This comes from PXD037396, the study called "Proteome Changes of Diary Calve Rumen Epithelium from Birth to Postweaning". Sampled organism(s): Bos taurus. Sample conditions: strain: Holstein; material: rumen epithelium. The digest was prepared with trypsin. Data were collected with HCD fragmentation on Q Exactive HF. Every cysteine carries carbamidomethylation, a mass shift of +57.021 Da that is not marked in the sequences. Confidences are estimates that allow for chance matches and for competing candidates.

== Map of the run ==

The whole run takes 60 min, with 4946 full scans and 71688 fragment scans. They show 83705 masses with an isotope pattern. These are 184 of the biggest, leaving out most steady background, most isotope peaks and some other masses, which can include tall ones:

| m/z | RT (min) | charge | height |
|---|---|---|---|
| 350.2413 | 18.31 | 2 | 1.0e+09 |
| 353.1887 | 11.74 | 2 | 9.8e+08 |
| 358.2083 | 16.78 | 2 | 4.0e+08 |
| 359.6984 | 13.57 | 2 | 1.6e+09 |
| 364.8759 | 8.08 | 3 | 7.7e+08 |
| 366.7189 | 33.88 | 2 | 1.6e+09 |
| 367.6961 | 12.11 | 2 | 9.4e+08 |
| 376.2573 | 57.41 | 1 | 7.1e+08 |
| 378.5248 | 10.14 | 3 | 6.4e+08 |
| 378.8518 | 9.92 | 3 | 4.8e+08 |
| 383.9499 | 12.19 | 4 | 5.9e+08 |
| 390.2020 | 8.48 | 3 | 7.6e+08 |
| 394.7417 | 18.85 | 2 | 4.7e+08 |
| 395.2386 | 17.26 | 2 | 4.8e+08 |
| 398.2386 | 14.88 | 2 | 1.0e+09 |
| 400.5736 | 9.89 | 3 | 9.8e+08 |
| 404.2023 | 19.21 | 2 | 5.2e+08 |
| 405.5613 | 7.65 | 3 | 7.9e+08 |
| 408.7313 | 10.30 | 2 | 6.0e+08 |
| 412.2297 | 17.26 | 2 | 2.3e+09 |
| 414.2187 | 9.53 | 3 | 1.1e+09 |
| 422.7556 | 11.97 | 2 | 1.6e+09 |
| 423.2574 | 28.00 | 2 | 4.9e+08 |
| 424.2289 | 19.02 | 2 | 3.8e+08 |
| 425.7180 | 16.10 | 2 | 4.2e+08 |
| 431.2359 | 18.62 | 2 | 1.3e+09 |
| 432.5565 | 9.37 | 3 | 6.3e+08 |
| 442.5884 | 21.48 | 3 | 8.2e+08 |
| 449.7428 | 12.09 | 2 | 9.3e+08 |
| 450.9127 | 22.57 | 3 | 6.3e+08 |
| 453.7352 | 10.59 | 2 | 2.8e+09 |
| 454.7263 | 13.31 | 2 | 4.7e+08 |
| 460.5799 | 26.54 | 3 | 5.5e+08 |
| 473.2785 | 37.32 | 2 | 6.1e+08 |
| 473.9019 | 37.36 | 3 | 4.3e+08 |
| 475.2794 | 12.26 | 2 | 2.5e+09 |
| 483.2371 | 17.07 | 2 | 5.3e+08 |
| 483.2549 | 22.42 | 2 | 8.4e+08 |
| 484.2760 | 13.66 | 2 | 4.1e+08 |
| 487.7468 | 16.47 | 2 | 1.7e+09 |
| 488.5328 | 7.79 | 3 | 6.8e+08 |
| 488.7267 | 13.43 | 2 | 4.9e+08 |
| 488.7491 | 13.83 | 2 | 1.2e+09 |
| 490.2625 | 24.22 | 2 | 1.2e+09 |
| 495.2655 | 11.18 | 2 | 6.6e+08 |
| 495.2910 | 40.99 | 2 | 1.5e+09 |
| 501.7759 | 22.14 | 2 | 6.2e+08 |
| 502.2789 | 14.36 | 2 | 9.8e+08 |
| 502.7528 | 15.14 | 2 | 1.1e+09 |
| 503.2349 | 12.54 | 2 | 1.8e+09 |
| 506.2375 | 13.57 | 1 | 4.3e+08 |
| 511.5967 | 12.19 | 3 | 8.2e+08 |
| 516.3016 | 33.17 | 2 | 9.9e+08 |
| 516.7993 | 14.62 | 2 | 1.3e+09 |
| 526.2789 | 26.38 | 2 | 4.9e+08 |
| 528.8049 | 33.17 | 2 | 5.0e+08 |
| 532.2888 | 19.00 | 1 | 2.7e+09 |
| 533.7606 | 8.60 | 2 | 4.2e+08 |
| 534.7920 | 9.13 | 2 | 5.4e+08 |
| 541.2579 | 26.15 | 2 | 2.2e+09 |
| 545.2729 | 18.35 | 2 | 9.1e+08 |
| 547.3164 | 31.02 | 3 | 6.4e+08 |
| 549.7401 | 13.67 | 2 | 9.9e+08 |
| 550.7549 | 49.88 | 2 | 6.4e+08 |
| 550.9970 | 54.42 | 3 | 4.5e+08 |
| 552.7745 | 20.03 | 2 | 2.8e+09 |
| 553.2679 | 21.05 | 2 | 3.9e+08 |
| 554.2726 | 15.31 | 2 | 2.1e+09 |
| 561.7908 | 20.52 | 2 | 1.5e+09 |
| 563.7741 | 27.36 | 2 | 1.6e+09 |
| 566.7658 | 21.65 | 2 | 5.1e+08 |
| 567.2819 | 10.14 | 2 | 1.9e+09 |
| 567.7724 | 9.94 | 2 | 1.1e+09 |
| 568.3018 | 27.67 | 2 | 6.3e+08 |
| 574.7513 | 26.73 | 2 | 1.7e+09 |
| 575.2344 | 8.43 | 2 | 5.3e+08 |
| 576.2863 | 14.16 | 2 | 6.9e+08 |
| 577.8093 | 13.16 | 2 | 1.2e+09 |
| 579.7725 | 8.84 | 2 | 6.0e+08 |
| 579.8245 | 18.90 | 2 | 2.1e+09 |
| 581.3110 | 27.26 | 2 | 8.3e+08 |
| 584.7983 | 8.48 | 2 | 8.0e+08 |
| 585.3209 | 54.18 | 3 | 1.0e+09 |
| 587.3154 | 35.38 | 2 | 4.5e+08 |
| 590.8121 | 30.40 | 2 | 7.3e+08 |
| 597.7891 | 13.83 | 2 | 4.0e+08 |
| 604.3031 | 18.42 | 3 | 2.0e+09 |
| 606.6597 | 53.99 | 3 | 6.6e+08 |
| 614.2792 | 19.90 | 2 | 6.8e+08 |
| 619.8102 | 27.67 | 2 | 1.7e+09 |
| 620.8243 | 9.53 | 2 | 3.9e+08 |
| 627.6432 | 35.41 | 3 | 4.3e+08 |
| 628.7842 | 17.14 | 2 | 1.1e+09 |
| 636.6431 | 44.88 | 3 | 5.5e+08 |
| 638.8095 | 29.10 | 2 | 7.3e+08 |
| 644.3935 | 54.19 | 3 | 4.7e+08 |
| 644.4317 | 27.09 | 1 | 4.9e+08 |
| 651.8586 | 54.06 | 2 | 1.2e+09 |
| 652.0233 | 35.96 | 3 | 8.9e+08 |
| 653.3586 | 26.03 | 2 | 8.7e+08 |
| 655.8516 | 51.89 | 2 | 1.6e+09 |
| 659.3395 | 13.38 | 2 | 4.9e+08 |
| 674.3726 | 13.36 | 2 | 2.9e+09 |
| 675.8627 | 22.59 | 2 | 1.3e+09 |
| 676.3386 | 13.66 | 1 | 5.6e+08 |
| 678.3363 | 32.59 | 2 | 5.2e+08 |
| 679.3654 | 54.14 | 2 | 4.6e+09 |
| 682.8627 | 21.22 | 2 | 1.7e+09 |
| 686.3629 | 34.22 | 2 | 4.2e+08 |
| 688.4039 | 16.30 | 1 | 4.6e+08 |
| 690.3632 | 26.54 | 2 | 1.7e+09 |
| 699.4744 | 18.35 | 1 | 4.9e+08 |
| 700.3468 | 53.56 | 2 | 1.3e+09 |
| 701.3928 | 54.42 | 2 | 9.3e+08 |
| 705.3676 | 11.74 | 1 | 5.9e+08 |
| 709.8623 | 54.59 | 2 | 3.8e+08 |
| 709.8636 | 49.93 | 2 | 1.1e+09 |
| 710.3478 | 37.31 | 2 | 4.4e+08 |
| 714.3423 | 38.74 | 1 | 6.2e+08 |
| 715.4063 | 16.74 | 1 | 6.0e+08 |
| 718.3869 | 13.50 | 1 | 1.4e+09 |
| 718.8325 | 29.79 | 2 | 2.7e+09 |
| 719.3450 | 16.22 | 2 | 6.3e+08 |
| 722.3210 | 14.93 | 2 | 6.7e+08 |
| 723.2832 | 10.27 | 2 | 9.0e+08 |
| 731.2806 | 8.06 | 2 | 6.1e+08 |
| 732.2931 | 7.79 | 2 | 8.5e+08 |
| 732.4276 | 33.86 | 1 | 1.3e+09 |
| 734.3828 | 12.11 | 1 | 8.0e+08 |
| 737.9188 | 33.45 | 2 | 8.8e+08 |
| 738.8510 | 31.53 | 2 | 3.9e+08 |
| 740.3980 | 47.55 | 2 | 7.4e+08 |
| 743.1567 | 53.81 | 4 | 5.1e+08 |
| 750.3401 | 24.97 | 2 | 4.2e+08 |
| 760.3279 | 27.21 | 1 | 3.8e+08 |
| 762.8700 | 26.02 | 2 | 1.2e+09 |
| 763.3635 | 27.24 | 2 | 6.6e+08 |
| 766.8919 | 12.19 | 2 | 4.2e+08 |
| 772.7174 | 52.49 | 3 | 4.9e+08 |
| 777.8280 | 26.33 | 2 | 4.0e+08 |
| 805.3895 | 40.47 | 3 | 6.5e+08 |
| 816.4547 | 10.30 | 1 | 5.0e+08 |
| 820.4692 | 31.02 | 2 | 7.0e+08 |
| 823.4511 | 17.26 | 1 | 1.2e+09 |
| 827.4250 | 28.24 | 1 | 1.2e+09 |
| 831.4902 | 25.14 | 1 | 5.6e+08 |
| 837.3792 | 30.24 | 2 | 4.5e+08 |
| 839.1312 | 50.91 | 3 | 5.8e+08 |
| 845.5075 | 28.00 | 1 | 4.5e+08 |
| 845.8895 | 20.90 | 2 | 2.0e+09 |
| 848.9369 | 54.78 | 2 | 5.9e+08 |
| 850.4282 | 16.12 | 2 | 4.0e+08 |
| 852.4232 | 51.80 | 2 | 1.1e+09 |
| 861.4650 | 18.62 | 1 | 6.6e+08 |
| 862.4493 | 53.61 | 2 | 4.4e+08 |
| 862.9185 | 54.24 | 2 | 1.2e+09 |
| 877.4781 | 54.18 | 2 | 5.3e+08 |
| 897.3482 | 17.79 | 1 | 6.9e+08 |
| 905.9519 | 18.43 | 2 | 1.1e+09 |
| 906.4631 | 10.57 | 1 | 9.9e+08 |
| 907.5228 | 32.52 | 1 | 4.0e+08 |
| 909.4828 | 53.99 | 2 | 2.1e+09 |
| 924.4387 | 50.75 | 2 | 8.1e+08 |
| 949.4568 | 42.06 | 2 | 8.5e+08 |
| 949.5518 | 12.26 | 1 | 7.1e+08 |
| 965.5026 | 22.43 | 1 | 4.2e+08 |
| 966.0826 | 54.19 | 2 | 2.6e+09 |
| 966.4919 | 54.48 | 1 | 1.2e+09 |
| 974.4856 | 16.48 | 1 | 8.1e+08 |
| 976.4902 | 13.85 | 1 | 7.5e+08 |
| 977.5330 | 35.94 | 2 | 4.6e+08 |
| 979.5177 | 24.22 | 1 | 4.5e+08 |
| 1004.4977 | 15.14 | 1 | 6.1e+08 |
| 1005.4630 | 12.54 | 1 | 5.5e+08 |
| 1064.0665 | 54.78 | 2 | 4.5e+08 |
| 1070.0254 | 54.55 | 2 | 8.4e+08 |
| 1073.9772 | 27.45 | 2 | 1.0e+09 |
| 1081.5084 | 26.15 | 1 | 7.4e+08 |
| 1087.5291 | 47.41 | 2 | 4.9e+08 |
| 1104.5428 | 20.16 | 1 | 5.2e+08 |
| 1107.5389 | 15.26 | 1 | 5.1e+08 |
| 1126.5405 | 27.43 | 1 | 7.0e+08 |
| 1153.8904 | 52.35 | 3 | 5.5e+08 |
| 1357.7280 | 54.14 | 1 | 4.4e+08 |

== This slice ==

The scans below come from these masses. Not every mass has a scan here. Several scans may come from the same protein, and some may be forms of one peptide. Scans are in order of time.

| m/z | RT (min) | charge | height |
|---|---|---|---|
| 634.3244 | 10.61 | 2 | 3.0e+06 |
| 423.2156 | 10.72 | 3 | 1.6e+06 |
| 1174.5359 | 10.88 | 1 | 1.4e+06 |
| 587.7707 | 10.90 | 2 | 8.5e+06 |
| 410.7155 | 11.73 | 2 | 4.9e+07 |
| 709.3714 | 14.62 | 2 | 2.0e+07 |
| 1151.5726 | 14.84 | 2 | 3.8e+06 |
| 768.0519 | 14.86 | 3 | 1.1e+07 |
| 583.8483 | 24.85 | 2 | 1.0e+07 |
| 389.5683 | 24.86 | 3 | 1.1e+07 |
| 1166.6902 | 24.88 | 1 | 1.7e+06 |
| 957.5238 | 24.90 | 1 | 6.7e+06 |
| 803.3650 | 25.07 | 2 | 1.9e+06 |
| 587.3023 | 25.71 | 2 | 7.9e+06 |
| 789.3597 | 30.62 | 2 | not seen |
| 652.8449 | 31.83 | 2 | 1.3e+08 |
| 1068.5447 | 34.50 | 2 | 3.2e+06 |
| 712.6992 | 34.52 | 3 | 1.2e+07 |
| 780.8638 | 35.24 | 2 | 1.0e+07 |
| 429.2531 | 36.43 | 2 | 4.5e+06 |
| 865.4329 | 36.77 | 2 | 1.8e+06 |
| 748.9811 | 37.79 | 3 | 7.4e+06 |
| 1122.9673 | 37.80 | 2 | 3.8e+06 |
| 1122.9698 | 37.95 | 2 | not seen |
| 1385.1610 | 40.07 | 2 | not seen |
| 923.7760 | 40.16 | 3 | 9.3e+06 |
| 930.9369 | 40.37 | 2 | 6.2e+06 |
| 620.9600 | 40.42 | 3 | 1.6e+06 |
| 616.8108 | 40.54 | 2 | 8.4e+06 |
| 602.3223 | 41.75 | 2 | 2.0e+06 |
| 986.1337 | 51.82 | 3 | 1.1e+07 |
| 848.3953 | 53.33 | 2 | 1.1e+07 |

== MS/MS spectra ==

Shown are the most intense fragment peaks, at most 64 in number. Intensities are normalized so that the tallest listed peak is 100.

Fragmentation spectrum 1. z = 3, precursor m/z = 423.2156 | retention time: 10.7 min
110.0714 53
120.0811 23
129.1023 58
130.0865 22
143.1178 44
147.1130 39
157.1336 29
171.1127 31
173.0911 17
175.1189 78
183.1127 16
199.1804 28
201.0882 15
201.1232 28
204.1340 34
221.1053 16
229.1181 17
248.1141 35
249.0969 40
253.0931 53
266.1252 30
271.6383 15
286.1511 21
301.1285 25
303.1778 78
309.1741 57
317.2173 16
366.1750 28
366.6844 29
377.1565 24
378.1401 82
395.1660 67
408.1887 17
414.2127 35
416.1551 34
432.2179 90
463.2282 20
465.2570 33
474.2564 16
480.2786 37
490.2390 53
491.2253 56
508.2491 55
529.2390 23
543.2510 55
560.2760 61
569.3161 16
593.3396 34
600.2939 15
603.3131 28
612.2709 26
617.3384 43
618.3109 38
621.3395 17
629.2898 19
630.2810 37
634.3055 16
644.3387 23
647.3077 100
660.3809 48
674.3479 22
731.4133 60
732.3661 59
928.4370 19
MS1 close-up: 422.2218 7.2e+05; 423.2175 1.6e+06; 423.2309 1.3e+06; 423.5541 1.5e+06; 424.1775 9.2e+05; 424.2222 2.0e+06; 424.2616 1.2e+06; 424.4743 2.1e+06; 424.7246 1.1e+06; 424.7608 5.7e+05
Match: QHELLSQEQR
Assignment confidence: 99%
Also possible: none close
Explained peaks: 110.0714 imm(H) | 175.1189 y1 | 183.1127 internal-LS-18 | 201.1232 internal-LS | 248.1141 b2-18 | 249.0969 b2-17 | 266.1252 b2 | 271.6383 y4-18^2 | 286.1511 y2-17 | 303.1778 y2 | 377.1565 b3-18 | 378.1401 b3-17 | 395.1660 b3 | 414.2127 y3-18 | 432.2179 y3 | 490.2390 b4-18 | 491.2253 b4-17 | 508.2491 b4 | 543.2510 y4-17 | 560.2760 y4 | 593.3396 a5 | 621.3395 b5 | 629.2898 y5-18 | 630.2810 y5-17 | 647.3077 y5

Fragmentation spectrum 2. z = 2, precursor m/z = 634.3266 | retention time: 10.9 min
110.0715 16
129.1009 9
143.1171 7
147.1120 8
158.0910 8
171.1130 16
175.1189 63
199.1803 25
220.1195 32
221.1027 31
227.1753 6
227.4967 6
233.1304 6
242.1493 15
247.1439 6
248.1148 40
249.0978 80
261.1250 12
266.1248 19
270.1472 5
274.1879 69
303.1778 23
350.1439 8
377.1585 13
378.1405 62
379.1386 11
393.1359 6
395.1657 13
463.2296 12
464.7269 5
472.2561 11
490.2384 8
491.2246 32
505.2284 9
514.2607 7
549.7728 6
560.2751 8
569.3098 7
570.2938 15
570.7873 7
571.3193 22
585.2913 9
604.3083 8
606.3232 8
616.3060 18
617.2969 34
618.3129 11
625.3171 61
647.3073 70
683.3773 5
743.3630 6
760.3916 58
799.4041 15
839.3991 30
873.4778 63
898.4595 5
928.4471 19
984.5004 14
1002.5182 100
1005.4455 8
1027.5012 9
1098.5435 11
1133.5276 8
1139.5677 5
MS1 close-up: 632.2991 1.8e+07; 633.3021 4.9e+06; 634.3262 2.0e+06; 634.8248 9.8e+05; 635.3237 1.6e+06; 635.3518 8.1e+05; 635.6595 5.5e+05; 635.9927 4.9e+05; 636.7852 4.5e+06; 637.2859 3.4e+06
Same neutral mass as scan 1, at another charge and at about the same time. Shared peaks include scan 1's b2, b3, y1, y2, y4 and y5.
Match: QHELLSQEQR
Assignment confidence: 99%
Also possible: none close
Explained peaks: 110.0715 imm(H) | 158.0910 y1-17 | 175.1189 y1 | 199.1803 internal-LL-28 | 227.1753 internal-LL | 248.1148 b2-18 | 249.0978 b2-17 | 266.1248 b2 | 303.1778 y2 | 377.1585 b3-18 | 378.1405 b3-17 | 395.1657 b3 | 490.2384 b4-18 | 491.2246 b4-17 | 560.2751 y4 | 570.2938 y9^2 | 604.3083 b5-17 | 625.3171 parent-18^2 | 647.3073 y5 | 743.3630 y6-17 | 760.3916 y6 | 873.4778 y7 | 984.5004 y8-18 | 1002.5182 y8 | 1139.5677 y9

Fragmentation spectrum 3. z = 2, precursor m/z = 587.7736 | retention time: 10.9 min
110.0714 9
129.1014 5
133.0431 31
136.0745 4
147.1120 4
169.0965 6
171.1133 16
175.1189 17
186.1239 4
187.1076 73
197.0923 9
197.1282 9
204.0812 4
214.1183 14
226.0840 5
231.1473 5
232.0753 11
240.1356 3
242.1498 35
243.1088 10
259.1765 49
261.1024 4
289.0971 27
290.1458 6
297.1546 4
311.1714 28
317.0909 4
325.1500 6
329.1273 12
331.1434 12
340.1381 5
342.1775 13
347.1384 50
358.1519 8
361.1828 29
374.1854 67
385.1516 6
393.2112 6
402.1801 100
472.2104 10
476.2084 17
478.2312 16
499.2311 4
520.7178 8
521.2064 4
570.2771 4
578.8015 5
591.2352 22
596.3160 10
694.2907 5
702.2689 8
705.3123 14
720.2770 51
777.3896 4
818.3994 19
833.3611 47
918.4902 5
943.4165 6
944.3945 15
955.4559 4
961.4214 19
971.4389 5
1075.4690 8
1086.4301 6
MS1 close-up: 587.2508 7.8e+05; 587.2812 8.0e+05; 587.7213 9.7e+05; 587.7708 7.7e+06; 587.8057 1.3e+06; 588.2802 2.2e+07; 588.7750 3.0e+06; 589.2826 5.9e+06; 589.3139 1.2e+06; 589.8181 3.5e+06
Match: VNQLEDDGER
Assignment confidence: 99%
Also possible: none close
Explained peaks: 175.1189 y1 | 186.1239 a2 | 197.0923 b2-17 | 214.1183 b2 | 325.1500 b3-17 | 342.1775 b3 | 361.1828 y3 | 472.2104 y8-18^2 | 476.2084 y4 | 591.2352 y5 | 702.2689 y6-18 | 720.2770 y6 | 833.3611 y7 | 943.4165 y8-18 | 944.3945 y8-17 | 961.4214 y8 | 1075.4690 y9
Further peaks fit a co-eluting peptide: GYHLNEEGTR (2+), giving 358.1519 b3 | 705.3123 y6 | 818.3994 y7 | 955.4559 y8

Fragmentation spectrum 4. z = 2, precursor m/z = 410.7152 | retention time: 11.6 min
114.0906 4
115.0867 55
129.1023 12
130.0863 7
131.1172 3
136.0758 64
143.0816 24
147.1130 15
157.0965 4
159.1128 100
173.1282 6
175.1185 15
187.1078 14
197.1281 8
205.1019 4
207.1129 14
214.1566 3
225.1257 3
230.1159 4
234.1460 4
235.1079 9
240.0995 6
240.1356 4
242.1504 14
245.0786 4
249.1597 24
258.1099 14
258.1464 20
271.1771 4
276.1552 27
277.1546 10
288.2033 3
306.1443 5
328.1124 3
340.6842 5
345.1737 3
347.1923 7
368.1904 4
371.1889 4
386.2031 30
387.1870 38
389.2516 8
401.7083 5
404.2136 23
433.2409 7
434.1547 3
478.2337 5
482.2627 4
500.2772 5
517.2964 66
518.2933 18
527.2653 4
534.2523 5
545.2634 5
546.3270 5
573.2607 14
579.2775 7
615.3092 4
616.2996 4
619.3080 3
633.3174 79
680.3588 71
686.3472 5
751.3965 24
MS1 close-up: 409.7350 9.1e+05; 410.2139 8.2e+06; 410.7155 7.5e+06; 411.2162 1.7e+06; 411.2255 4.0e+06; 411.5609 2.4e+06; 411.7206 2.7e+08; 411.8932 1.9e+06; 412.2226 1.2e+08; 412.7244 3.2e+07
Match: QLTMAEK
Assignment confidence: 90%
Also possible: SVDETLR picked at isotope +1 5%
The fragments do not clearly separate these candidates.
Explained peaks (top candidate): 129.1023 y1-18 | 130.0863 y1-17 | 147.1130 y1 | 214.1566 a2 | 225.1257 b2-17 | 242.1504 b2 | 258.1464 y2-18 | 276.1552 y2 | 347.1923 y3 | 401.7083 parent-18^2 | 478.2337 y4 | 527.2653 b5-18 | 579.2775 y5

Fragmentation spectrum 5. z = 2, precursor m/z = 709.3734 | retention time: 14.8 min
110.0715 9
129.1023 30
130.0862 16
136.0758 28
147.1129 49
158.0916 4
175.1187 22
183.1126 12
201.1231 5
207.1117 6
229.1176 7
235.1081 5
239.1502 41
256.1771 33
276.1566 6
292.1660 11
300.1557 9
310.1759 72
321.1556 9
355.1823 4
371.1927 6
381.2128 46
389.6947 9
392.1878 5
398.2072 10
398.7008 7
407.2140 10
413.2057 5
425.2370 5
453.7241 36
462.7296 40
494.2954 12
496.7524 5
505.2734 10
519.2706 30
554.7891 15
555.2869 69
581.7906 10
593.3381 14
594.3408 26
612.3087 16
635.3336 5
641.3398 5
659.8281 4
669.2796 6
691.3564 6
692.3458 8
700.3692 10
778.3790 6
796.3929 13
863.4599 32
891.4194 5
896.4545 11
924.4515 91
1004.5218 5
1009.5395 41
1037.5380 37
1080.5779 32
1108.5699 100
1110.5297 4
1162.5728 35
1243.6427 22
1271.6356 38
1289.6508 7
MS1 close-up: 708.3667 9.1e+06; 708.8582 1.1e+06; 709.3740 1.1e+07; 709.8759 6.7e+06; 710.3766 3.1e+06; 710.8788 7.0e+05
Match: VRPSDGPSQIAYK
Assignment confidence: 99%
Also possible: none close
Explained peaks: 129.1023 y1-18 | 130.0862 y1-17 | 136.0758 imm(Y) | 147.1129 y1 | 207.1117 internal-AY-28 | 235.1081 internal-AY | 239.1502 b2-17 | 256.1771 b2 | 292.1660 y2-18 | 310.1759 y2 | 355.1823 b7^2 | 381.2128 y3 | 389.6947 b8-18^2 | 398.7008 b8^2 | 453.7241 b9-18^2 | 462.7296 b9^2 | 494.2954 y4 | 519.2706 b10^2 | 554.7891 b11^2 | 555.2869 b5 | 581.7906 y11^2 | 612.3087 b6 | 691.3564 b7-18 | 700.3692 parent-18^2 | 778.3790 b8-18 | 796.3929 b8 | 863.4599 y8 | 896.4545 a9 | 924.4515 b9 | 1009.5395 a10 | 1037.5380 b10 | 1080.5779 a11 | 1108.5699 b11 | 1162.5728 y11 | 1243.6427 a12 | 1271.6356 b12

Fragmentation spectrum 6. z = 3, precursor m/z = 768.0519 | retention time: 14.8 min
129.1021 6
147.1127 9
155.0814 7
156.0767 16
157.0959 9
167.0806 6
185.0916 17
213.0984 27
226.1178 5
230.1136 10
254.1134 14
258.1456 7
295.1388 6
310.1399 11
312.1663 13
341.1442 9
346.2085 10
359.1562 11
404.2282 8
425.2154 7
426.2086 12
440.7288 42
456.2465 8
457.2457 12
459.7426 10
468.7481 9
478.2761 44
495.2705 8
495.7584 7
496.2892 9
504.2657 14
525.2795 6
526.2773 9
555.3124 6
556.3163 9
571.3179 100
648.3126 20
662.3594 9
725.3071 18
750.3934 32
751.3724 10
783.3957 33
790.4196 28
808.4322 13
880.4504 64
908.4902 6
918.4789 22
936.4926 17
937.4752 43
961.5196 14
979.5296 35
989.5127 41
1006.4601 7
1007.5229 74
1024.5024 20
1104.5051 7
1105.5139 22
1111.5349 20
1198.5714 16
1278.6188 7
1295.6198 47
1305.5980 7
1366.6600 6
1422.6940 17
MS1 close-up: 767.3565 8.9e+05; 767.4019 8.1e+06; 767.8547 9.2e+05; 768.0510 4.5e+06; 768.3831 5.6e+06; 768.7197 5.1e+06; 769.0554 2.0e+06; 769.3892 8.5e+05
Match: EPLRPSQQAPSSSGPPDPQAQK
Assignment confidence: 99%
Also possible: none close
Explained peaks: 129.1021 y1-18 | 147.1127 y1 | 155.0814 internal-GP | 157.0959 internal-PS-28 | 167.0806 internal-PS-18 | 185.0916 internal-PS | 226.1178 internal-PQ | 258.1456 y2-17 | 310.1399 internal-PPD | 341.1442 internal-DPQ | 346.2085 y3 | 359.1562 internal-PSSS | 425.2154 internal-QQAP | 440.7288 y8^2 | 459.7426 b8-18^2 | 468.7481 b8^2 | 478.2761 b4-18 | 495.7584 b9-17^2 | 496.2892 b4 | 504.2657 b9^2 | 571.3179 y5 | 648.3126 y13^2 | 662.3594 b6-18 | 751.3724 b15-18^2 | 783.3957 y7 | 790.4196 b7-18 | 808.4322 b7 | 880.4504 y8 | 908.4902 a8 | 918.4789 b8-18 | 936.4926 b8 | 937.4752 y9 | 979.5296 a9 | 989.5127 b9-18 | 1007.5229 b9 | 1024.5024 y10 | 1111.5349 y11 | 1198.5714 y12 | 1295.6198 y13 | 1366.6600 y14 | 1422.6940 b14

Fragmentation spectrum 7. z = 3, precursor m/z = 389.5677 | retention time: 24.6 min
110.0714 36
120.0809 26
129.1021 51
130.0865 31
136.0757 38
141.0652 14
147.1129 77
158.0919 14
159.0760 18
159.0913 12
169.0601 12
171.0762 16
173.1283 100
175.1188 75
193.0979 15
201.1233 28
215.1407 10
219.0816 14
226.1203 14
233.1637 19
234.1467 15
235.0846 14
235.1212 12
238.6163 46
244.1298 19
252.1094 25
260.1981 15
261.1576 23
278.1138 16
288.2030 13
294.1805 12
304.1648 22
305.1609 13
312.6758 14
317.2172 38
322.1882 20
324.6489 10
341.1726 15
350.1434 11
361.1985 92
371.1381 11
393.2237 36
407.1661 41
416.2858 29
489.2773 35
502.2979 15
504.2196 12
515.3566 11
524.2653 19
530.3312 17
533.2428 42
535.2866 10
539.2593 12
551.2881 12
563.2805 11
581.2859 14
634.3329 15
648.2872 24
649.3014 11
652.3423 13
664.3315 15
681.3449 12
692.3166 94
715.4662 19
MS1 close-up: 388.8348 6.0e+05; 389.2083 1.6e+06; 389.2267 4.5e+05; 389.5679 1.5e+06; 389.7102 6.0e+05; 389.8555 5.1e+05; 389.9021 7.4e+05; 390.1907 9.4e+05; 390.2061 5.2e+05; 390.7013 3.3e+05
Match: SINHSLVVGLK
Assignment confidence: 99%
Also possible: none close
Explained peaks: 110.0714 imm(H) | 129.1021 y1-18 | 130.0865 y1-17 | 147.1129 y1 | 173.1283 a2 | 201.1233 b2 | 260.1981 y2 | 317.2172 y3 | 416.2858 y4 | 515.3566 y5 | 539.2593 b5 | 634.3329 b6-18 | 652.3423 b6 | 715.4662 y7

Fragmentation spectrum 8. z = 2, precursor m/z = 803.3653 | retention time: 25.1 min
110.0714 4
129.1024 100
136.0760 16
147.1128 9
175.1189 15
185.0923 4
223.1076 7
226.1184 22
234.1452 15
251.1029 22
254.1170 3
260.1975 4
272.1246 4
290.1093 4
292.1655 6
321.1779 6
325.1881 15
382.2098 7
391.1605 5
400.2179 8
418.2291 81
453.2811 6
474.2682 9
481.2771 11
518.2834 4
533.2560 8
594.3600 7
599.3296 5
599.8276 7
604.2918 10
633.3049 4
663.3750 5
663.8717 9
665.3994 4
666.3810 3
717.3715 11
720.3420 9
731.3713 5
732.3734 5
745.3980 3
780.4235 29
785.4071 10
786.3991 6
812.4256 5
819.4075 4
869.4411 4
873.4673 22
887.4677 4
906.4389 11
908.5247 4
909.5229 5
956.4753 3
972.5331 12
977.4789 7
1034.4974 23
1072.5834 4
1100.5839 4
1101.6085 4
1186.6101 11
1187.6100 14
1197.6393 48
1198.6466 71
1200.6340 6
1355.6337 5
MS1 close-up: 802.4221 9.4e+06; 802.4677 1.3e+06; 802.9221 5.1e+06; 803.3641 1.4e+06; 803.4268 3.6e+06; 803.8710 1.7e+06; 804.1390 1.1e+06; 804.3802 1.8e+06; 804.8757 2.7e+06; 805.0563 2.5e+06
Match: YSGTYGASVSDEELK
Assignment confidence: 99%
Also possible: none close
Explained peaks: 129.1024 y1-18 | 136.0760 imm(Y) | 147.1128 y1 | 223.1076 a2 | 251.1029 b2 | 260.1975 y2 | 290.1093 b3-18 | 391.1605 b4-18 | 518.2834 y4 | 633.3049 y5 | 720.3420 y6 | 819.4075 y7 | 906.4389 y8 | 977.4789 y9 | 1034.4974 y10 | 1355.6337 y13
Further peaks fit a co-eluting peptide: DYKPQVGVIADPSSK (2+), giving 234.1452 y2 | 321.1779 y3 | 418.2291 y4 | 533.2560 y5 | 604.2918 y6 | 731.3713 b6 | 873.4673 y9 | 887.4677 b8 | 972.5331 y10 | 1186.6101 b11

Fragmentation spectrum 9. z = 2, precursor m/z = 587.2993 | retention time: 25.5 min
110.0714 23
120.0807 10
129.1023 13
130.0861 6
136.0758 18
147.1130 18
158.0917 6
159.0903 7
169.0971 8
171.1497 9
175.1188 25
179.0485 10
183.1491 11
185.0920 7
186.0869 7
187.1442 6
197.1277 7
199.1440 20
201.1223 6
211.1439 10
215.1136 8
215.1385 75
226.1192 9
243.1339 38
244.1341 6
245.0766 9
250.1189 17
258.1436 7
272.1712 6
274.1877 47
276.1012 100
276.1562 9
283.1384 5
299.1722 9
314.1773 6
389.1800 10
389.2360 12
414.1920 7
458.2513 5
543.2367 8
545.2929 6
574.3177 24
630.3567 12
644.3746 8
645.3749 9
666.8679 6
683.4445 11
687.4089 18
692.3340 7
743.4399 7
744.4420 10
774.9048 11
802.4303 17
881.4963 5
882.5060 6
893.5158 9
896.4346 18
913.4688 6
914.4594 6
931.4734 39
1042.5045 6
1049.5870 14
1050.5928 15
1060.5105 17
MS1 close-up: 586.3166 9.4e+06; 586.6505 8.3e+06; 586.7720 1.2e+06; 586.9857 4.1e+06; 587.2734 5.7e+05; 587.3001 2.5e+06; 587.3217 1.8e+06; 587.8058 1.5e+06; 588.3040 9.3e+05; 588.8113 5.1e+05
Match: LEEDLGQIEK
Assignment confidence: 99%
Also possible: none close
Explained peaks: 129.1023 y1-18 | 130.0861 y1-17 | 147.1130 y1 | 215.1385 a2 | 243.1339 b2 | 258.1436 y2-18 | 276.1562 y2 | 299.1722 internal-LGQ | 389.2360 y3 | 574.3177 y5 | 687.4089 y6 | 802.4303 y7 | 913.4688 y8-18 | 914.4594 y8-17 | 931.4734 y8 | 1042.5045 y9-18 | 1060.5105 y9

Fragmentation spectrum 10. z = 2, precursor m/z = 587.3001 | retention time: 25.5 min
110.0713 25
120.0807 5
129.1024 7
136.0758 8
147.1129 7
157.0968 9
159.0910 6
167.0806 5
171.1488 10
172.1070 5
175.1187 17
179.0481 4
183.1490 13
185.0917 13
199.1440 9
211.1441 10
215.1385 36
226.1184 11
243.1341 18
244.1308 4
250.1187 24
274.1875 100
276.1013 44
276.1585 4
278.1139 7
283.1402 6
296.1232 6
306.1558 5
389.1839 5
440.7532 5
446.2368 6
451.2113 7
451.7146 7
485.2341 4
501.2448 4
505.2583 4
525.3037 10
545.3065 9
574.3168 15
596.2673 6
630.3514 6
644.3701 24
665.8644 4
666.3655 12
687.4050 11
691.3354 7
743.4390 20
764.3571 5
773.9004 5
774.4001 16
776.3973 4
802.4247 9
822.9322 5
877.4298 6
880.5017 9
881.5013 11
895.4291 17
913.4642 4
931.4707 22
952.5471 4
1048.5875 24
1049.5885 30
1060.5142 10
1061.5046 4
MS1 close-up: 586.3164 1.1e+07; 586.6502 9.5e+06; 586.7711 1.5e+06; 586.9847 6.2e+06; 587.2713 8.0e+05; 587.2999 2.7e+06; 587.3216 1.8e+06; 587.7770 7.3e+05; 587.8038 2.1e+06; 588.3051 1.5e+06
The same precursor as scan 9 and at about the same time. Shared peaks include scan 9's b2, y1, y2, y5, y6, y7, y8 and y9.
Match: LEEDLGQIEK
Assignment confidence: 99%
Also possible: none close
Explained peaks: 129.1024 y1-18 | 147.1129 y1 | 215.1385 a2 | 243.1341 b2 | 276.1585 y2 | 574.3168 y5 | 687.4050 y6 | 802.4247 y7 | 913.4642 y8-18 | 931.4707 y8 | 1060.5142 y9

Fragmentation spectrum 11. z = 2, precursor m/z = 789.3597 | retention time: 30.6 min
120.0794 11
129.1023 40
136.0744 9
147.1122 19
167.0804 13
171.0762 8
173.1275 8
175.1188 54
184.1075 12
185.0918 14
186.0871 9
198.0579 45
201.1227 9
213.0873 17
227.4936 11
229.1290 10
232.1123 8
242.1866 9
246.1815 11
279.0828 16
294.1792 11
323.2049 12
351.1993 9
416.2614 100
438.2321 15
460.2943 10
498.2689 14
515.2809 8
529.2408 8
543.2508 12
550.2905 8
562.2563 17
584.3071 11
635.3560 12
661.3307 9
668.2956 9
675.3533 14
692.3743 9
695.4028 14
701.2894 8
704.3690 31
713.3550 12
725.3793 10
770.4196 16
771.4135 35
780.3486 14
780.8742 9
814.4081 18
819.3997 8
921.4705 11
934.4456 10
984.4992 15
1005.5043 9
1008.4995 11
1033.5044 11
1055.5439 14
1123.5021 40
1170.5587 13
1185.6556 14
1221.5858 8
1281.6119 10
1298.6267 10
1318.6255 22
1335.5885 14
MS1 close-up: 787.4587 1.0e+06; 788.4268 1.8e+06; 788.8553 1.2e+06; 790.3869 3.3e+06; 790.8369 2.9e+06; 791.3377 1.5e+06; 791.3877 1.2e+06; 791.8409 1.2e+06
Match: MM[+15.9949]QDAGLTYQQFK picked at isotope +1
Assignment confidence: 50%
Also possible: M[+15.9949]MQDAGLTYQQFK picked at isotope +1 45%
Positional isomers that this scan does not fully resolve.
Explained peaks (top candidate): 120.0794 imm(F) | 129.1023 y1-18 | 136.0744 imm(Y) | 147.1122 y1 | 279.0828 b2 | 294.1792 y2 | 550.2905 y4 | 713.3550 y5 | 780.3486 parent-17^2 | 814.4081 y6 | 984.4992 y8 | 1055.5439 y9 | 1170.5587 y10 | 1281.6119 y11-17 | 1298.6267 y11

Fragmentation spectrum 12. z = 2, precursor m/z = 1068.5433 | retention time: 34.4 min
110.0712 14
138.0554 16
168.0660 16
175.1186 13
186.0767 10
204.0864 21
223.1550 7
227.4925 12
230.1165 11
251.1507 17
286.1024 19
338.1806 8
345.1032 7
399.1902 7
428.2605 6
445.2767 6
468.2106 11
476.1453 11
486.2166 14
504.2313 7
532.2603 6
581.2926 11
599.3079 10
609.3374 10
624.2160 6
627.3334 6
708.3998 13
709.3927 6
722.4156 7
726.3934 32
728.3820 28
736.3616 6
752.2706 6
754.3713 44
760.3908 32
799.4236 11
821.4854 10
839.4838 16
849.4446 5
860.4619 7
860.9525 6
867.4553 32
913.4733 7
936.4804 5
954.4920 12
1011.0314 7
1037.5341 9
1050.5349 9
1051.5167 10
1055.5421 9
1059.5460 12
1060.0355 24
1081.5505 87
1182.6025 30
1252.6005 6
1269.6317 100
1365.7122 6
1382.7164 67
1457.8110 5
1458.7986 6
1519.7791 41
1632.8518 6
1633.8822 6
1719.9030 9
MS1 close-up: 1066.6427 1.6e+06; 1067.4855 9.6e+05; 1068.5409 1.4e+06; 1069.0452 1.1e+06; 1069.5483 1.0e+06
Match: DSTLSLHLSTPANAPVGHYR
Assignment confidence: 99%
Also possible: none close
Explained peaks: 110.0712 imm(H) | 175.1186 y1 | 223.1550 internal-LH-28 | 251.1507 internal-LH | 286.1024 b3-18 | 338.1806 y2 | 399.1902 b4-18 | 486.2166 b5-18 | 504.2313 b5 | 532.2603 y4 | 599.3079 b6-18 | 728.3820 y6 | 736.3616 b7-18 | 754.3713 b7 | 760.3908 y14^2 | 799.4236 y7 | 849.4446 b8-18 | 860.4619 y16^2 | 867.4553 b8 | 913.4733 y8 | 936.4804 b9-18 | 954.4920 b9 | 1011.0314 y19^2 | 1037.5341 b10-18 | 1055.5421 b10 | 1059.5460 parent-18^2 | 1060.0355 parent-17^2 | 1081.5505 y10 | 1182.6025 y11 | 1252.6005 y12-17 | 1269.6317 y12 | 1382.7164 y13 | 1519.7791 y14 | 1632.8518 y15 | 1719.9030 y16

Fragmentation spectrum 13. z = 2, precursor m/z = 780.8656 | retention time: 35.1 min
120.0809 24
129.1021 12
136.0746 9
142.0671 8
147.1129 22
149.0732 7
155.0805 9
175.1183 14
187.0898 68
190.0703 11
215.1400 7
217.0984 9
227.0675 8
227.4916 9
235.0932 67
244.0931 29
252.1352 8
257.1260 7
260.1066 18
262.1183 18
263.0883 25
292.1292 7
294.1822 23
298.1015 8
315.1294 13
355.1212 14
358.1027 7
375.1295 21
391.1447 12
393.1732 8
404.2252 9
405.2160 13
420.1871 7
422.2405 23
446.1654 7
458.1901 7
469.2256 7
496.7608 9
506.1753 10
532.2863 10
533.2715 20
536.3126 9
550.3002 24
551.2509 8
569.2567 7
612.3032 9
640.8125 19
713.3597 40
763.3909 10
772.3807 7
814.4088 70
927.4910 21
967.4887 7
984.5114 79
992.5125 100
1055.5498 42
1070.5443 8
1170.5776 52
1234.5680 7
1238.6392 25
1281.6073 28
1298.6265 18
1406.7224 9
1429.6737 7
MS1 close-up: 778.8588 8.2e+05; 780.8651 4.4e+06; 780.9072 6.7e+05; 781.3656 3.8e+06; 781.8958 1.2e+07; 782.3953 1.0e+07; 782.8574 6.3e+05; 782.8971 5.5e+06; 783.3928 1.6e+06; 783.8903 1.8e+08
Match: MMQDAGLTYQQFK
Assignment confidence: 99%
Also possible: none close
Explained peaks: 120.0809 imm(F) | 129.1021 y1-18 | 136.0746 imm(Y) | 147.1129 y1 | 215.1400 internal-LT | 235.0932 a2 | 244.0931 internal-QD | 257.1260 internal-QQ | 260.1066 internal-MQ | 263.0883 b2 | 292.1292 internal-YQ | 294.1822 y2 | 315.1294 internal-QDA | 391.1447 b3 | 393.1732 internal-TYQ | 405.2160 y3-17 | 420.1871 internal-YQQ | 422.2405 y3 | 506.1753 b4 | 532.2863 y4-18 | 533.2715 y4-17 | 550.3002 y4 | 640.8125 y11-18^2 | 713.3597 y5 | 814.4088 y6 | 927.4910 y7 | 967.4887 y8-17 | 984.5114 y8 | 1055.5498 y9 | 1170.5776 y10 | 1281.6073 y11-17 | 1298.6265 y11 | 1429.6737 y12

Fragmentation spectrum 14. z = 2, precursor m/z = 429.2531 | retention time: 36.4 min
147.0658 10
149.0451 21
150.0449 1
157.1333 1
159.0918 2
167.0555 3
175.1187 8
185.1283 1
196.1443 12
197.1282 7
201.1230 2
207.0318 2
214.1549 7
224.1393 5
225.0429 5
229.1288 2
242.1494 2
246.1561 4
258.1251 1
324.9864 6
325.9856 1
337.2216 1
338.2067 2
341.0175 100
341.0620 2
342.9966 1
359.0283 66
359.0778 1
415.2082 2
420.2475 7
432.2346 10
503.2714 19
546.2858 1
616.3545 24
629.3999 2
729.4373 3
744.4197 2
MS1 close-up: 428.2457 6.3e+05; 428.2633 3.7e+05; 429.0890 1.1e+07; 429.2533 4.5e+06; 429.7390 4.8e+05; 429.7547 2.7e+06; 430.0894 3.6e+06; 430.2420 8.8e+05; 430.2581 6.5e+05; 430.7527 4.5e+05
Match: QLLAWAR
Assignment confidence: 99%
Also possible: none close
Explained peaks: 159.0918 imm(W) | 175.1187 y1 | 214.1549 a2 | 224.1393 b2-18 | 229.1288 y2-17 | 242.1494 b2 | 246.1561 y2 | 337.2216 b3-18 | 338.2067 b3-17 | 415.2082 y3-17 | 420.2475 parent-18^2 | 432.2346 y3 | 503.2714 y4 | 616.3545 y5 | 729.4373 y6

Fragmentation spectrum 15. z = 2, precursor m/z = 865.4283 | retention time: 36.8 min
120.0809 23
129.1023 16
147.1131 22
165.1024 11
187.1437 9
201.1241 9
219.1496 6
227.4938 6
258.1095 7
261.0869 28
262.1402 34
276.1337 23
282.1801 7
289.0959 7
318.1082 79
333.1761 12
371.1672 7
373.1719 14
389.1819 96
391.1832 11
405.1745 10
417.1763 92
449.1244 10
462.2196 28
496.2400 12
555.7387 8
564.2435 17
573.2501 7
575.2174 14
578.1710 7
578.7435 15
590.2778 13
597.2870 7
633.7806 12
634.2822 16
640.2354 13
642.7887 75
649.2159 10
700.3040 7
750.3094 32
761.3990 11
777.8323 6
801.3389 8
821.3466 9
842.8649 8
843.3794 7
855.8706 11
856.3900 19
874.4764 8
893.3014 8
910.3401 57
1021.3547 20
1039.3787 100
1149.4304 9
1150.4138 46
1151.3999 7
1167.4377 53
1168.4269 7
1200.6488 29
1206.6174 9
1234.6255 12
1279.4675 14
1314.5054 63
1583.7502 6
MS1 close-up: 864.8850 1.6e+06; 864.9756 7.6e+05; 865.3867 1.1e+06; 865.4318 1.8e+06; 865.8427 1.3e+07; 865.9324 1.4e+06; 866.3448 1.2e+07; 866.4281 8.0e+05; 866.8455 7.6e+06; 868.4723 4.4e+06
Match: YRDVQVLCSLYGEK
Assignment confidence: 90%
Also possible: none close
Explained peaks: 129.1023 y1-18 | 147.1131 y1 | 333.1761 y3 | 496.2400 y4 | 761.3990 b6 | 856.3900 y7 | 874.4764 b7 | 1234.6255 b10 | 1583.7502 b13

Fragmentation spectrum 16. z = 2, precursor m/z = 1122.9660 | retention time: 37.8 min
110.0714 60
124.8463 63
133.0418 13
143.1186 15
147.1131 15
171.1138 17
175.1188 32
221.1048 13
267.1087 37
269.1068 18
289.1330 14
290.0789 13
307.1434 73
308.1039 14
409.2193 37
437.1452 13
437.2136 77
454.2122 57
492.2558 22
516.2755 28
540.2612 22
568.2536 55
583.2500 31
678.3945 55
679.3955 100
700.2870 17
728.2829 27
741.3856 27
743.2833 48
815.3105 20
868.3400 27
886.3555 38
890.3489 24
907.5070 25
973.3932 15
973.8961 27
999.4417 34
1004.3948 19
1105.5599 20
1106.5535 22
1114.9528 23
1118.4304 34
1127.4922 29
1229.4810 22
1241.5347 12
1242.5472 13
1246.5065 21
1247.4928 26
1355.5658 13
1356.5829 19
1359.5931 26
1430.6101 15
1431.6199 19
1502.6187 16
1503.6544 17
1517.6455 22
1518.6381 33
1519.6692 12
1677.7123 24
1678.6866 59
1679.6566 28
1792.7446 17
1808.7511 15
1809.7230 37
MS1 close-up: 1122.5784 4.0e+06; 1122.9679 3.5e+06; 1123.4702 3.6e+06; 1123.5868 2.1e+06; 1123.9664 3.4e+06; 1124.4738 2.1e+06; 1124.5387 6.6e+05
Match: AVEHMCSALQNNFCEFCK
Assignment confidence: 99%
Also possible: none close
Explained peaks: 110.0714 imm(H) | 133.0418 imm(C(cam)) | 143.1186 a2 | 147.1131 y1 | 171.1138 b2 | 267.1087 internal-EH | 269.1068 internal-HM | 289.1330 y2-18 | 290.0789 internal-CE | 307.1434 y2 | 308.1039 internal-FC | 409.2193 a4 | 437.1452 internal-FCE | 437.2136 b4 | 454.2122 y3 | 540.2612 a5 | 568.2536 b5 | 583.2500 y4 | 700.2870 a6 | 728.2829 b6 | 743.2833 y5 | 815.3105 b7 | 868.3400 b8-18 | 886.3555 b8 | 890.3489 y6 | 973.3932 y15^2 | 973.8961 y15^2+i | 999.4417 b9 | 1004.3948 y7 | 1118.4304 y8 | 1127.4922 b10 | 1229.4810 y9-17 | 1241.5347 b11 | 1242.5472 b11+i | 1246.5065 y9 | 1355.5658 b12 | 1359.5931 y10 | 1430.6101 y11 | 1431.6199 y11+i | 1517.6455 y12 | 1518.6381 y12+i | 1677.7123 y13 | 1808.7511 y14

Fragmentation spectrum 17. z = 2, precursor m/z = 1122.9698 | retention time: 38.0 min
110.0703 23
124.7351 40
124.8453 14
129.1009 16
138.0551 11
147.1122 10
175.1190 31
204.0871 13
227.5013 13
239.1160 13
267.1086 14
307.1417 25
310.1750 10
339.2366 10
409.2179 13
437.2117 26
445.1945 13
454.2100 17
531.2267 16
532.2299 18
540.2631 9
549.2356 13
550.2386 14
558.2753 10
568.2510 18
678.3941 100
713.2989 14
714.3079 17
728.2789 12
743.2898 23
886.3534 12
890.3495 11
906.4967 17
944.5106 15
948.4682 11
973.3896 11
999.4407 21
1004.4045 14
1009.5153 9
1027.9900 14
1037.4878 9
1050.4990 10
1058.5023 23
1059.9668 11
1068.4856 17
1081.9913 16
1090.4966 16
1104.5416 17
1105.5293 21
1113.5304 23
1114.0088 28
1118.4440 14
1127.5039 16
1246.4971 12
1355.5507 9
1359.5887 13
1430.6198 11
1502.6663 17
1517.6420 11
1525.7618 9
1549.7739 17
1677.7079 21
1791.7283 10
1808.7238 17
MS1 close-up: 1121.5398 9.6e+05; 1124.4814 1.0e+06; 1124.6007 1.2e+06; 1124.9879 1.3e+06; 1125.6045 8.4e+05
The same precursor as scan 16 and at about the same time. Shared peaks include that scan's y8, y9, y10, y11, y12, y13, y14 and y15^2.
Match: AVEHMCSALQNNFCEFCK
Assignment confidence: 99%
Also possible: none close
Explained peaks: 110.0703 imm(H) | 129.1009 y1-18 | 147.1122 y1 | 307.1417 y2 | 409.2179 a4 | 437.2117 b4 | 454.2100 y3 | 540.2631 a5 | 550.2386 b5-18 | 568.2510 b5 | 728.2789 b6 | 743.2898 y5 | 886.3534 b8 | 890.3495 y6 | 973.3896 y15^2 | 999.4407 b9 | 1004.4045 y7 | 1118.4440 y8 | 1127.5039 b10 | 1246.4971 y9 | 1359.5887 y10 | 1430.6198 y11 | 1502.6663 b13 | 1517.6420 y12 | 1677.7079 y13 | 1791.7283 b15 | 1808.7238 y14

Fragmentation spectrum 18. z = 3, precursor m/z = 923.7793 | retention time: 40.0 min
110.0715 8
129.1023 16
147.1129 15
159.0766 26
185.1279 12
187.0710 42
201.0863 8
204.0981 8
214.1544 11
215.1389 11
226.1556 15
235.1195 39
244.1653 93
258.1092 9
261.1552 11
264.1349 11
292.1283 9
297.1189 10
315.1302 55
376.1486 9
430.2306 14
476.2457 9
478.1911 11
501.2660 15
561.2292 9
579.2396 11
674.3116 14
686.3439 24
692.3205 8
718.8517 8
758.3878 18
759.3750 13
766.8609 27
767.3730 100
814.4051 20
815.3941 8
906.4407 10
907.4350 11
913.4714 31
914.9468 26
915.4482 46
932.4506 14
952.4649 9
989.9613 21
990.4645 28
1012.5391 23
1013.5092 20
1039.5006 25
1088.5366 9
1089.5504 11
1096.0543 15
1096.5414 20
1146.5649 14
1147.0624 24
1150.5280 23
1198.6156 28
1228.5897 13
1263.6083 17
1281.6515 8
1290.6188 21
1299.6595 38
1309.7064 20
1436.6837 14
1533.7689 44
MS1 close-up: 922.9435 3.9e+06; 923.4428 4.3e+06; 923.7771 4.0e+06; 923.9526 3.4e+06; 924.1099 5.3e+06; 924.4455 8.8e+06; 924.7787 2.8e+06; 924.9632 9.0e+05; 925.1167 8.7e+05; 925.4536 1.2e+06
Match: GEQYTLVDNTDPHTWVVQGQAGEPK
Assignment confidence: 99%
Also possible: none close
Explained peaks: 110.0715 imm(H) | 129.1023 y1-18 | 147.1129 y1 | 159.0766 a2 | 187.0710 b2 | 215.1389 internal-TL | 226.1556 y2-18 | 235.1195 internal-PH | 244.1653 y2 | 258.1092 internal-EQ | 264.1349 internal-QY-28 | 292.1283 internal-QY | 297.1189 b3-18 | 315.1302 b3 | 430.2306 y4 | 478.1911 b4 | 501.2660 y5 | 561.2292 b5-18 | 579.2396 b5 | 674.3116 b6-18 | 686.3439 y7 | 692.3205 b6 | 758.3878 y14-18^2 | 814.4051 y8 | 913.4714 y9 | 932.4506 y17^2 | 989.9613 y18^2 | 990.4645 y18^2+i | 1012.5391 y10 | 1039.5006 y19^2 | 1096.0543 y20^2 | 1146.5649 y21^2 | 1147.0624 y21^2+i | 1198.6156 y11 | 1281.6515 y12-18 | 1299.6595 y12 | 1533.7689 y14

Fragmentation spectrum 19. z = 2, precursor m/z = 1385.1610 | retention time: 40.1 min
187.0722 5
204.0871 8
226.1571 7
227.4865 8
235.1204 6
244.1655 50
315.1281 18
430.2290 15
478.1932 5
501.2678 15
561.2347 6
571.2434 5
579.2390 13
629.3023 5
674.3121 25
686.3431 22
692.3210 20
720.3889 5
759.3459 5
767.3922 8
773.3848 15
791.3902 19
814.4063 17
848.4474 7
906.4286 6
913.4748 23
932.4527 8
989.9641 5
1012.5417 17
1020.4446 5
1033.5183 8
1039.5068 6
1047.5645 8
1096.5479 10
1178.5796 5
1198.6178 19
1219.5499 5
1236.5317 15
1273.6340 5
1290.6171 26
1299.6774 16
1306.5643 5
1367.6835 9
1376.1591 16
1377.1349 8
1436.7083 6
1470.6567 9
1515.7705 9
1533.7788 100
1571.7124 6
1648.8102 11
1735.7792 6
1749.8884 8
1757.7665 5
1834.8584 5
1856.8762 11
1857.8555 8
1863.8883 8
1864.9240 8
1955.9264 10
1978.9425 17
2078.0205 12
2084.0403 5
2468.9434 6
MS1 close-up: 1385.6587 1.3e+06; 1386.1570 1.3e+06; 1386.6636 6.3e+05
The same neutral mass as scan 18, at another charge and at about the same time. Recurring here: scan 18's y9, y10, y11, y12, y14, y17^2, y18^2 and y19^2.
Match: GEQYTLVDNTDPHTWVVQGQAGEPK
Assignment confidence: 99%
Also possible: none close
Explained peaks: 187.0722 b2 | 226.1571 y2-18 | 235.1204 internal-PH | 244.1655 y2 | 315.1281 b3 | 430.2290 y4 | 478.1932 b4 | 501.2678 y5 | 561.2347 b5-18 | 579.2390 b5 | 674.3121 b6-18 | 686.3431 y7 | 692.3210 b6 | 767.3922 y14^2 | 773.3848 b7-18 | 791.3902 b7 | 814.4063 y8 | 906.4286 b8 | 913.4748 y9 | 932.4527 y17^2 | 989.9641 y18^2 | 1012.5417 y10 | 1020.4446 b9 | 1039.5068 y19^2 | 1198.6178 y11 | 1236.5317 b11 | 1299.6774 y12 | 1376.1591 parent-18^2 | 1436.7083 y13 | 1470.6567 b13 | 1515.7705 y14-18 | 1533.7788 y14 | 1571.7124 b14 | 1648.8102 y15 | 1749.8884 y16 | 1757.7665 b15 | 1856.8762 b16 | 1863.8883 y17 | 1955.9264 b17 | 1978.9425 y18 | 2078.0205 y19

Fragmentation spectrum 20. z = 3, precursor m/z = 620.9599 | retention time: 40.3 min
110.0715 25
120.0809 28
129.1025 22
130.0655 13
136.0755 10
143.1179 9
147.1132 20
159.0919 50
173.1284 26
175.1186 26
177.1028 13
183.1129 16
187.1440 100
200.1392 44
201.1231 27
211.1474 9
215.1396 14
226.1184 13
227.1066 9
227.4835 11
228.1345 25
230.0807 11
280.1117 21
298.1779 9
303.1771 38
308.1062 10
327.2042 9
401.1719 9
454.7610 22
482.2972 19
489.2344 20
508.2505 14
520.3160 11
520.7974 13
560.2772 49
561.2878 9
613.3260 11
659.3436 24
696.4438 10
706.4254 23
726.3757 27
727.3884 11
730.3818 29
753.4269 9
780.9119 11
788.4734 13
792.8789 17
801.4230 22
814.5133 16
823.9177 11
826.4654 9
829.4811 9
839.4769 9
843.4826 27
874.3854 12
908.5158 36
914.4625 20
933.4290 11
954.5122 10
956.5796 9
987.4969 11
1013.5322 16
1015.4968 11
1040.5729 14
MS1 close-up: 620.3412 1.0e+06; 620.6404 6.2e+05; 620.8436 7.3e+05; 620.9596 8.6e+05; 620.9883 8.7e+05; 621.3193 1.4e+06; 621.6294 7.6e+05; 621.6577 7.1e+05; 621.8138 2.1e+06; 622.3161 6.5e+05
Match: LSDATEEGAWAAVAADQR
Assignment confidence: 99%
Also possible: none close
Explained peaks: 159.0919 imm(W) | 173.1284 a2 | 175.1186 y1 | 183.1129 b2-18 | 201.1231 b2 | 303.1771 y2 | 560.2772 y5 | 659.3436 y6 | 730.3818 y7 | 801.4230 y8 | 987.4969 y9

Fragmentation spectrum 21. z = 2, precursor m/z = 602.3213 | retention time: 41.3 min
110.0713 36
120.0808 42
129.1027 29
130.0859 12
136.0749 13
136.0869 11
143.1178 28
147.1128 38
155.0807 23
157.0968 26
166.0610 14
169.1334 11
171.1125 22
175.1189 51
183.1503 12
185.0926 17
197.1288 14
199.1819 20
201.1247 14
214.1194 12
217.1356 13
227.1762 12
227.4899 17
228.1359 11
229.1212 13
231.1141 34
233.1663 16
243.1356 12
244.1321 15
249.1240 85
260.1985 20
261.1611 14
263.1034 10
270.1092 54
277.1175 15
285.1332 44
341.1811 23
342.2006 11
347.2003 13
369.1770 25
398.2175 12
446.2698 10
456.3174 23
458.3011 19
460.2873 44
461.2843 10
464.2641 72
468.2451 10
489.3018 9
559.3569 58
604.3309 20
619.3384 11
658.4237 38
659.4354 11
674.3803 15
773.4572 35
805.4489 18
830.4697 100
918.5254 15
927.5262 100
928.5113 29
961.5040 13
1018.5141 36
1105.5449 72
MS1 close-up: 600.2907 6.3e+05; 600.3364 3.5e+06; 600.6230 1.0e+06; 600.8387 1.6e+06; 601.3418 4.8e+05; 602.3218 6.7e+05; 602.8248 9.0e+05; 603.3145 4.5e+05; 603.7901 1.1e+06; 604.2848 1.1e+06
Match: EFPGDVVLTAR
Assignment confidence: 99%
Also possible: none close
Explained peaks: 120.0808 imm(F) | 175.1189 y1 | 249.1240 a2 | 270.1092 internal-PGD | 277.1175 b2 | 347.2003 y3 | 369.1770 internal-PGDV | 460.2873 y4 | 464.2641 y9^2 | 468.2451 internal-PGDVV | 559.3569 y5 | 658.4237 y6 | 773.4572 y7 | 830.4697 y8 | 927.5262 y9

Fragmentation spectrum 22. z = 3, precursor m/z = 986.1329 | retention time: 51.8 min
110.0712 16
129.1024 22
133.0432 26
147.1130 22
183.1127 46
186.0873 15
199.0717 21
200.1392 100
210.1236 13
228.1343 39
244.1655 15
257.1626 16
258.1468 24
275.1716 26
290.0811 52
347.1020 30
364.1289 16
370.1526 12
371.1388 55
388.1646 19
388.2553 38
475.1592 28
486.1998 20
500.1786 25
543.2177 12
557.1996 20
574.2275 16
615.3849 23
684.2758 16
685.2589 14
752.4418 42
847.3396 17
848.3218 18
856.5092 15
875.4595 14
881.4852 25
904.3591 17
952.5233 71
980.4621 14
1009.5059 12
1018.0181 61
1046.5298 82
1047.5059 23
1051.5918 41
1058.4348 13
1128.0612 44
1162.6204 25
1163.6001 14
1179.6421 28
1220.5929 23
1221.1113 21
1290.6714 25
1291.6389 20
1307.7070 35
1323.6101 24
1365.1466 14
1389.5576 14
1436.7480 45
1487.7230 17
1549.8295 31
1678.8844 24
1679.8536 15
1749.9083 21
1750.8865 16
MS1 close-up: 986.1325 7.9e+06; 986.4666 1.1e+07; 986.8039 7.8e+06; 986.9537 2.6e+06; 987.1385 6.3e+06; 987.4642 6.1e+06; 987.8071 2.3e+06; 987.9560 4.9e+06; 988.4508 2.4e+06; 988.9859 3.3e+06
Match: QVCEGQYGPGMAELEQQVAEHNILQK
Assignment confidence: 99%
Also possible: none close
Explained peaks: 110.0712 imm(H) | 129.1024 y1-18 | 133.0432 imm(C(cam)) | 147.1130 y1 | 186.0873 internal-GQ | 200.1392 a2 | 210.1236 b2-18 | 228.1343 b2 | 257.1626 y2-18 | 258.1468 y2-17 | 275.1716 y2 | 290.0811 internal-CE | 347.1020 internal-CEG | 370.1526 b3-18 | 371.1388 b3-17 | 388.1646 b3 | 388.2553 y3 | 475.1592 internal-CEGQ | 486.1998 internal-PGMAE | 500.1786 b4-17 | 557.1996 b5-17 | 574.2275 b5 | 615.3849 y5 | 684.2758 b6-18 | 685.2589 b6-17 | 752.4418 y6 | 847.3396 b7-18 | 848.3218 b7-17 | 875.4595 y15^2 | 881.4852 y7 | 904.3591 b8-18 | 952.5233 y8 | 980.4621 parent-17^3 | 1009.5059 y18-17^2 | 1018.0181 y18^2 | 1046.5298 y19^2 | 1051.5918 y9 | 1058.4348 b10-18 | 1128.0612 y20^2 | 1162.6204 y10-17 | 1179.6421 y10 | 1220.5929 y22^2 | 1290.6714 y11-17 | 1307.7070 y11 | 1365.1466 y24^2 | 1389.5576 b13-18 | 1436.7480 y12 | 1549.8295 y13 | 1678.8844 y14 | 1749.9083 y15

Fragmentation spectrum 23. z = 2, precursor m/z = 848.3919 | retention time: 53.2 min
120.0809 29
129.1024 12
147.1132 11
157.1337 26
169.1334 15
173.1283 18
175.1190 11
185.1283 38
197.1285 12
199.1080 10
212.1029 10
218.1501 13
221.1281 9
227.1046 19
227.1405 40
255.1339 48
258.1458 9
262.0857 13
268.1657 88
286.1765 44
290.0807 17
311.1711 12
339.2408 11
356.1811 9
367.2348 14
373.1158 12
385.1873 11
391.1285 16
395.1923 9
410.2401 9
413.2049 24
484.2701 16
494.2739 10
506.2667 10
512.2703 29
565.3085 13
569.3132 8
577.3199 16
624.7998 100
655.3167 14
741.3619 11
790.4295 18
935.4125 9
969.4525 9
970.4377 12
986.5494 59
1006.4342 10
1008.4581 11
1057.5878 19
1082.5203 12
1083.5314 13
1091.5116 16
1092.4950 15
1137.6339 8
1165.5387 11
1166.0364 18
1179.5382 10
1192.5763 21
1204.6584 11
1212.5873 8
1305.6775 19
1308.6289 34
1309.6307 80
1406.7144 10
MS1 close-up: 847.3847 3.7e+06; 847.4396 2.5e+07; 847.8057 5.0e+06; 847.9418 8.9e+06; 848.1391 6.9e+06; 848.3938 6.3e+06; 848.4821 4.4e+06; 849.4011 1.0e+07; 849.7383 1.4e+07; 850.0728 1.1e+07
Match: CETLTEEDLVDLMK
Assignment confidence: 90%
Also possible: none close
Explained peaks: 129.1024 y1-18 | 147.1132 y1 | 262.0857 a2 | 290.0807 b2 | 373.1158 b3-18 | 391.1285 b3 | 506.2667 y4 | 1192.5763 y10 | 1305.6775 y11 | 1406.7144 y12

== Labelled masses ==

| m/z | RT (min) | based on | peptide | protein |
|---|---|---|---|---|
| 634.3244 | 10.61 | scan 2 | QHELLSQEQR | EVPL |
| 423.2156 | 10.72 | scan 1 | QHELLSQEQR | EVPL |
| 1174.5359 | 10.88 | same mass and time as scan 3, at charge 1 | VNQLEDDGER | EVPL |
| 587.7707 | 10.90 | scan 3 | VNQLEDDGER | EVPL |
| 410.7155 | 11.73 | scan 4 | QLTMAEK | EVPL |
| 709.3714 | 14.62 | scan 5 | VRPSDGPSQIAYK | EVPL |
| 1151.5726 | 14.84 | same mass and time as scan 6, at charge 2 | EPLRPSQQAPSSSGPPDPQAQK | EVPL |
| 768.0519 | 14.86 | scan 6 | EPLRPSQQAPSSSGPPDPQAQK | EVPL |
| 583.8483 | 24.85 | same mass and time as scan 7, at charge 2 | SINHSLVVGLK | TGM2 |
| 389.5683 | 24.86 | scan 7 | SINHSLVVGLK | TGM2 |
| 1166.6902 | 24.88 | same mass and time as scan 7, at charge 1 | SINHSLVVGLK | TGM2 |
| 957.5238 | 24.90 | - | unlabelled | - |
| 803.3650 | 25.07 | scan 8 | YSGTYGASVSDEELK | CHCHD3 |
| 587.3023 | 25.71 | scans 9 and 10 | LEEDLGQIEK | EVPL |
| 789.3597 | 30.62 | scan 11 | MM[+15.9949]QDAGLTYQQFK picked at isotope +1 (site uncertain) | EVPL |
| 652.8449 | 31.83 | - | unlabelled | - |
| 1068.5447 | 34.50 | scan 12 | DSTLSLHLSTPANAPVGHYR | TGM2 |
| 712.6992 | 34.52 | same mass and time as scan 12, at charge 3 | DSTLSLHLSTPANAPVGHYR | TGM2 |
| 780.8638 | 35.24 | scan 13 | MMQDAGLTYQQFK | EVPL |
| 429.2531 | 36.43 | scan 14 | QLLAWAR | EVPL |
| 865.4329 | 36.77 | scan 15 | YRDVQVLCSLYGEK | EVPL |
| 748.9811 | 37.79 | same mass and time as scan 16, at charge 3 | AVEHMCSALQNNFCEFCK | EVPL |
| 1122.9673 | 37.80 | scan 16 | AVEHMCSALQNNFCEFCK | EVPL |
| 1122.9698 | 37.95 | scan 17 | AVEHMCSALQNNFCEFCK | EVPL |
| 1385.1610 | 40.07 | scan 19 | GEQYTLVDNTDPHTWVVQGQAGEPK | EVPL |
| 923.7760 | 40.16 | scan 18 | GEQYTLVDNTDPHTWVVQGQAGEPK | EVPL |
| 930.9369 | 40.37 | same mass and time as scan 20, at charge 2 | LSDATEEGAWAAVAADQR | TGM2 |
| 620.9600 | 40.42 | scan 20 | LSDATEEGAWAAVAADQR | TGM2 |
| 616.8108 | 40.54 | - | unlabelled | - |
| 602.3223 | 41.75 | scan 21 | EFPGDVVLTAR | CBR3 |
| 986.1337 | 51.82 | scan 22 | QVCEGQYGPGMAELEQQVAEHNILQK | EVPL |
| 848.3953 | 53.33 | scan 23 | CETLTEEDLVDLMK | CBR3 |

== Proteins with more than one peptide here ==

- Scans 1, 2, 3, 4, 5, 6, 9, 10, 11, 13, 14, 15, 16, 17, 18, 19 and 22: 12 peptides of Envoplakin (EVPL, E1B9N6). These scans cover residues 162-187, 273-292, 384-390, 434-458, 499-520, 528-544, 611-624, 692-709, 738-750 and 768-780 of its 2017 residues.
- Scans 7, 12 and 20: 3 peptides of Protein-glutamine gamma-glutamyltransferase 2 (TGM2, P51176). These scans cover residues 79-116 and 415-425 of its 687 residues.
- Scans 21 and 23: 2 peptides of Carbonyl reductase (NADPH) (CBR3, Q0VC97). These scans cover residues 28-38 and 160-173 of its 277 residues.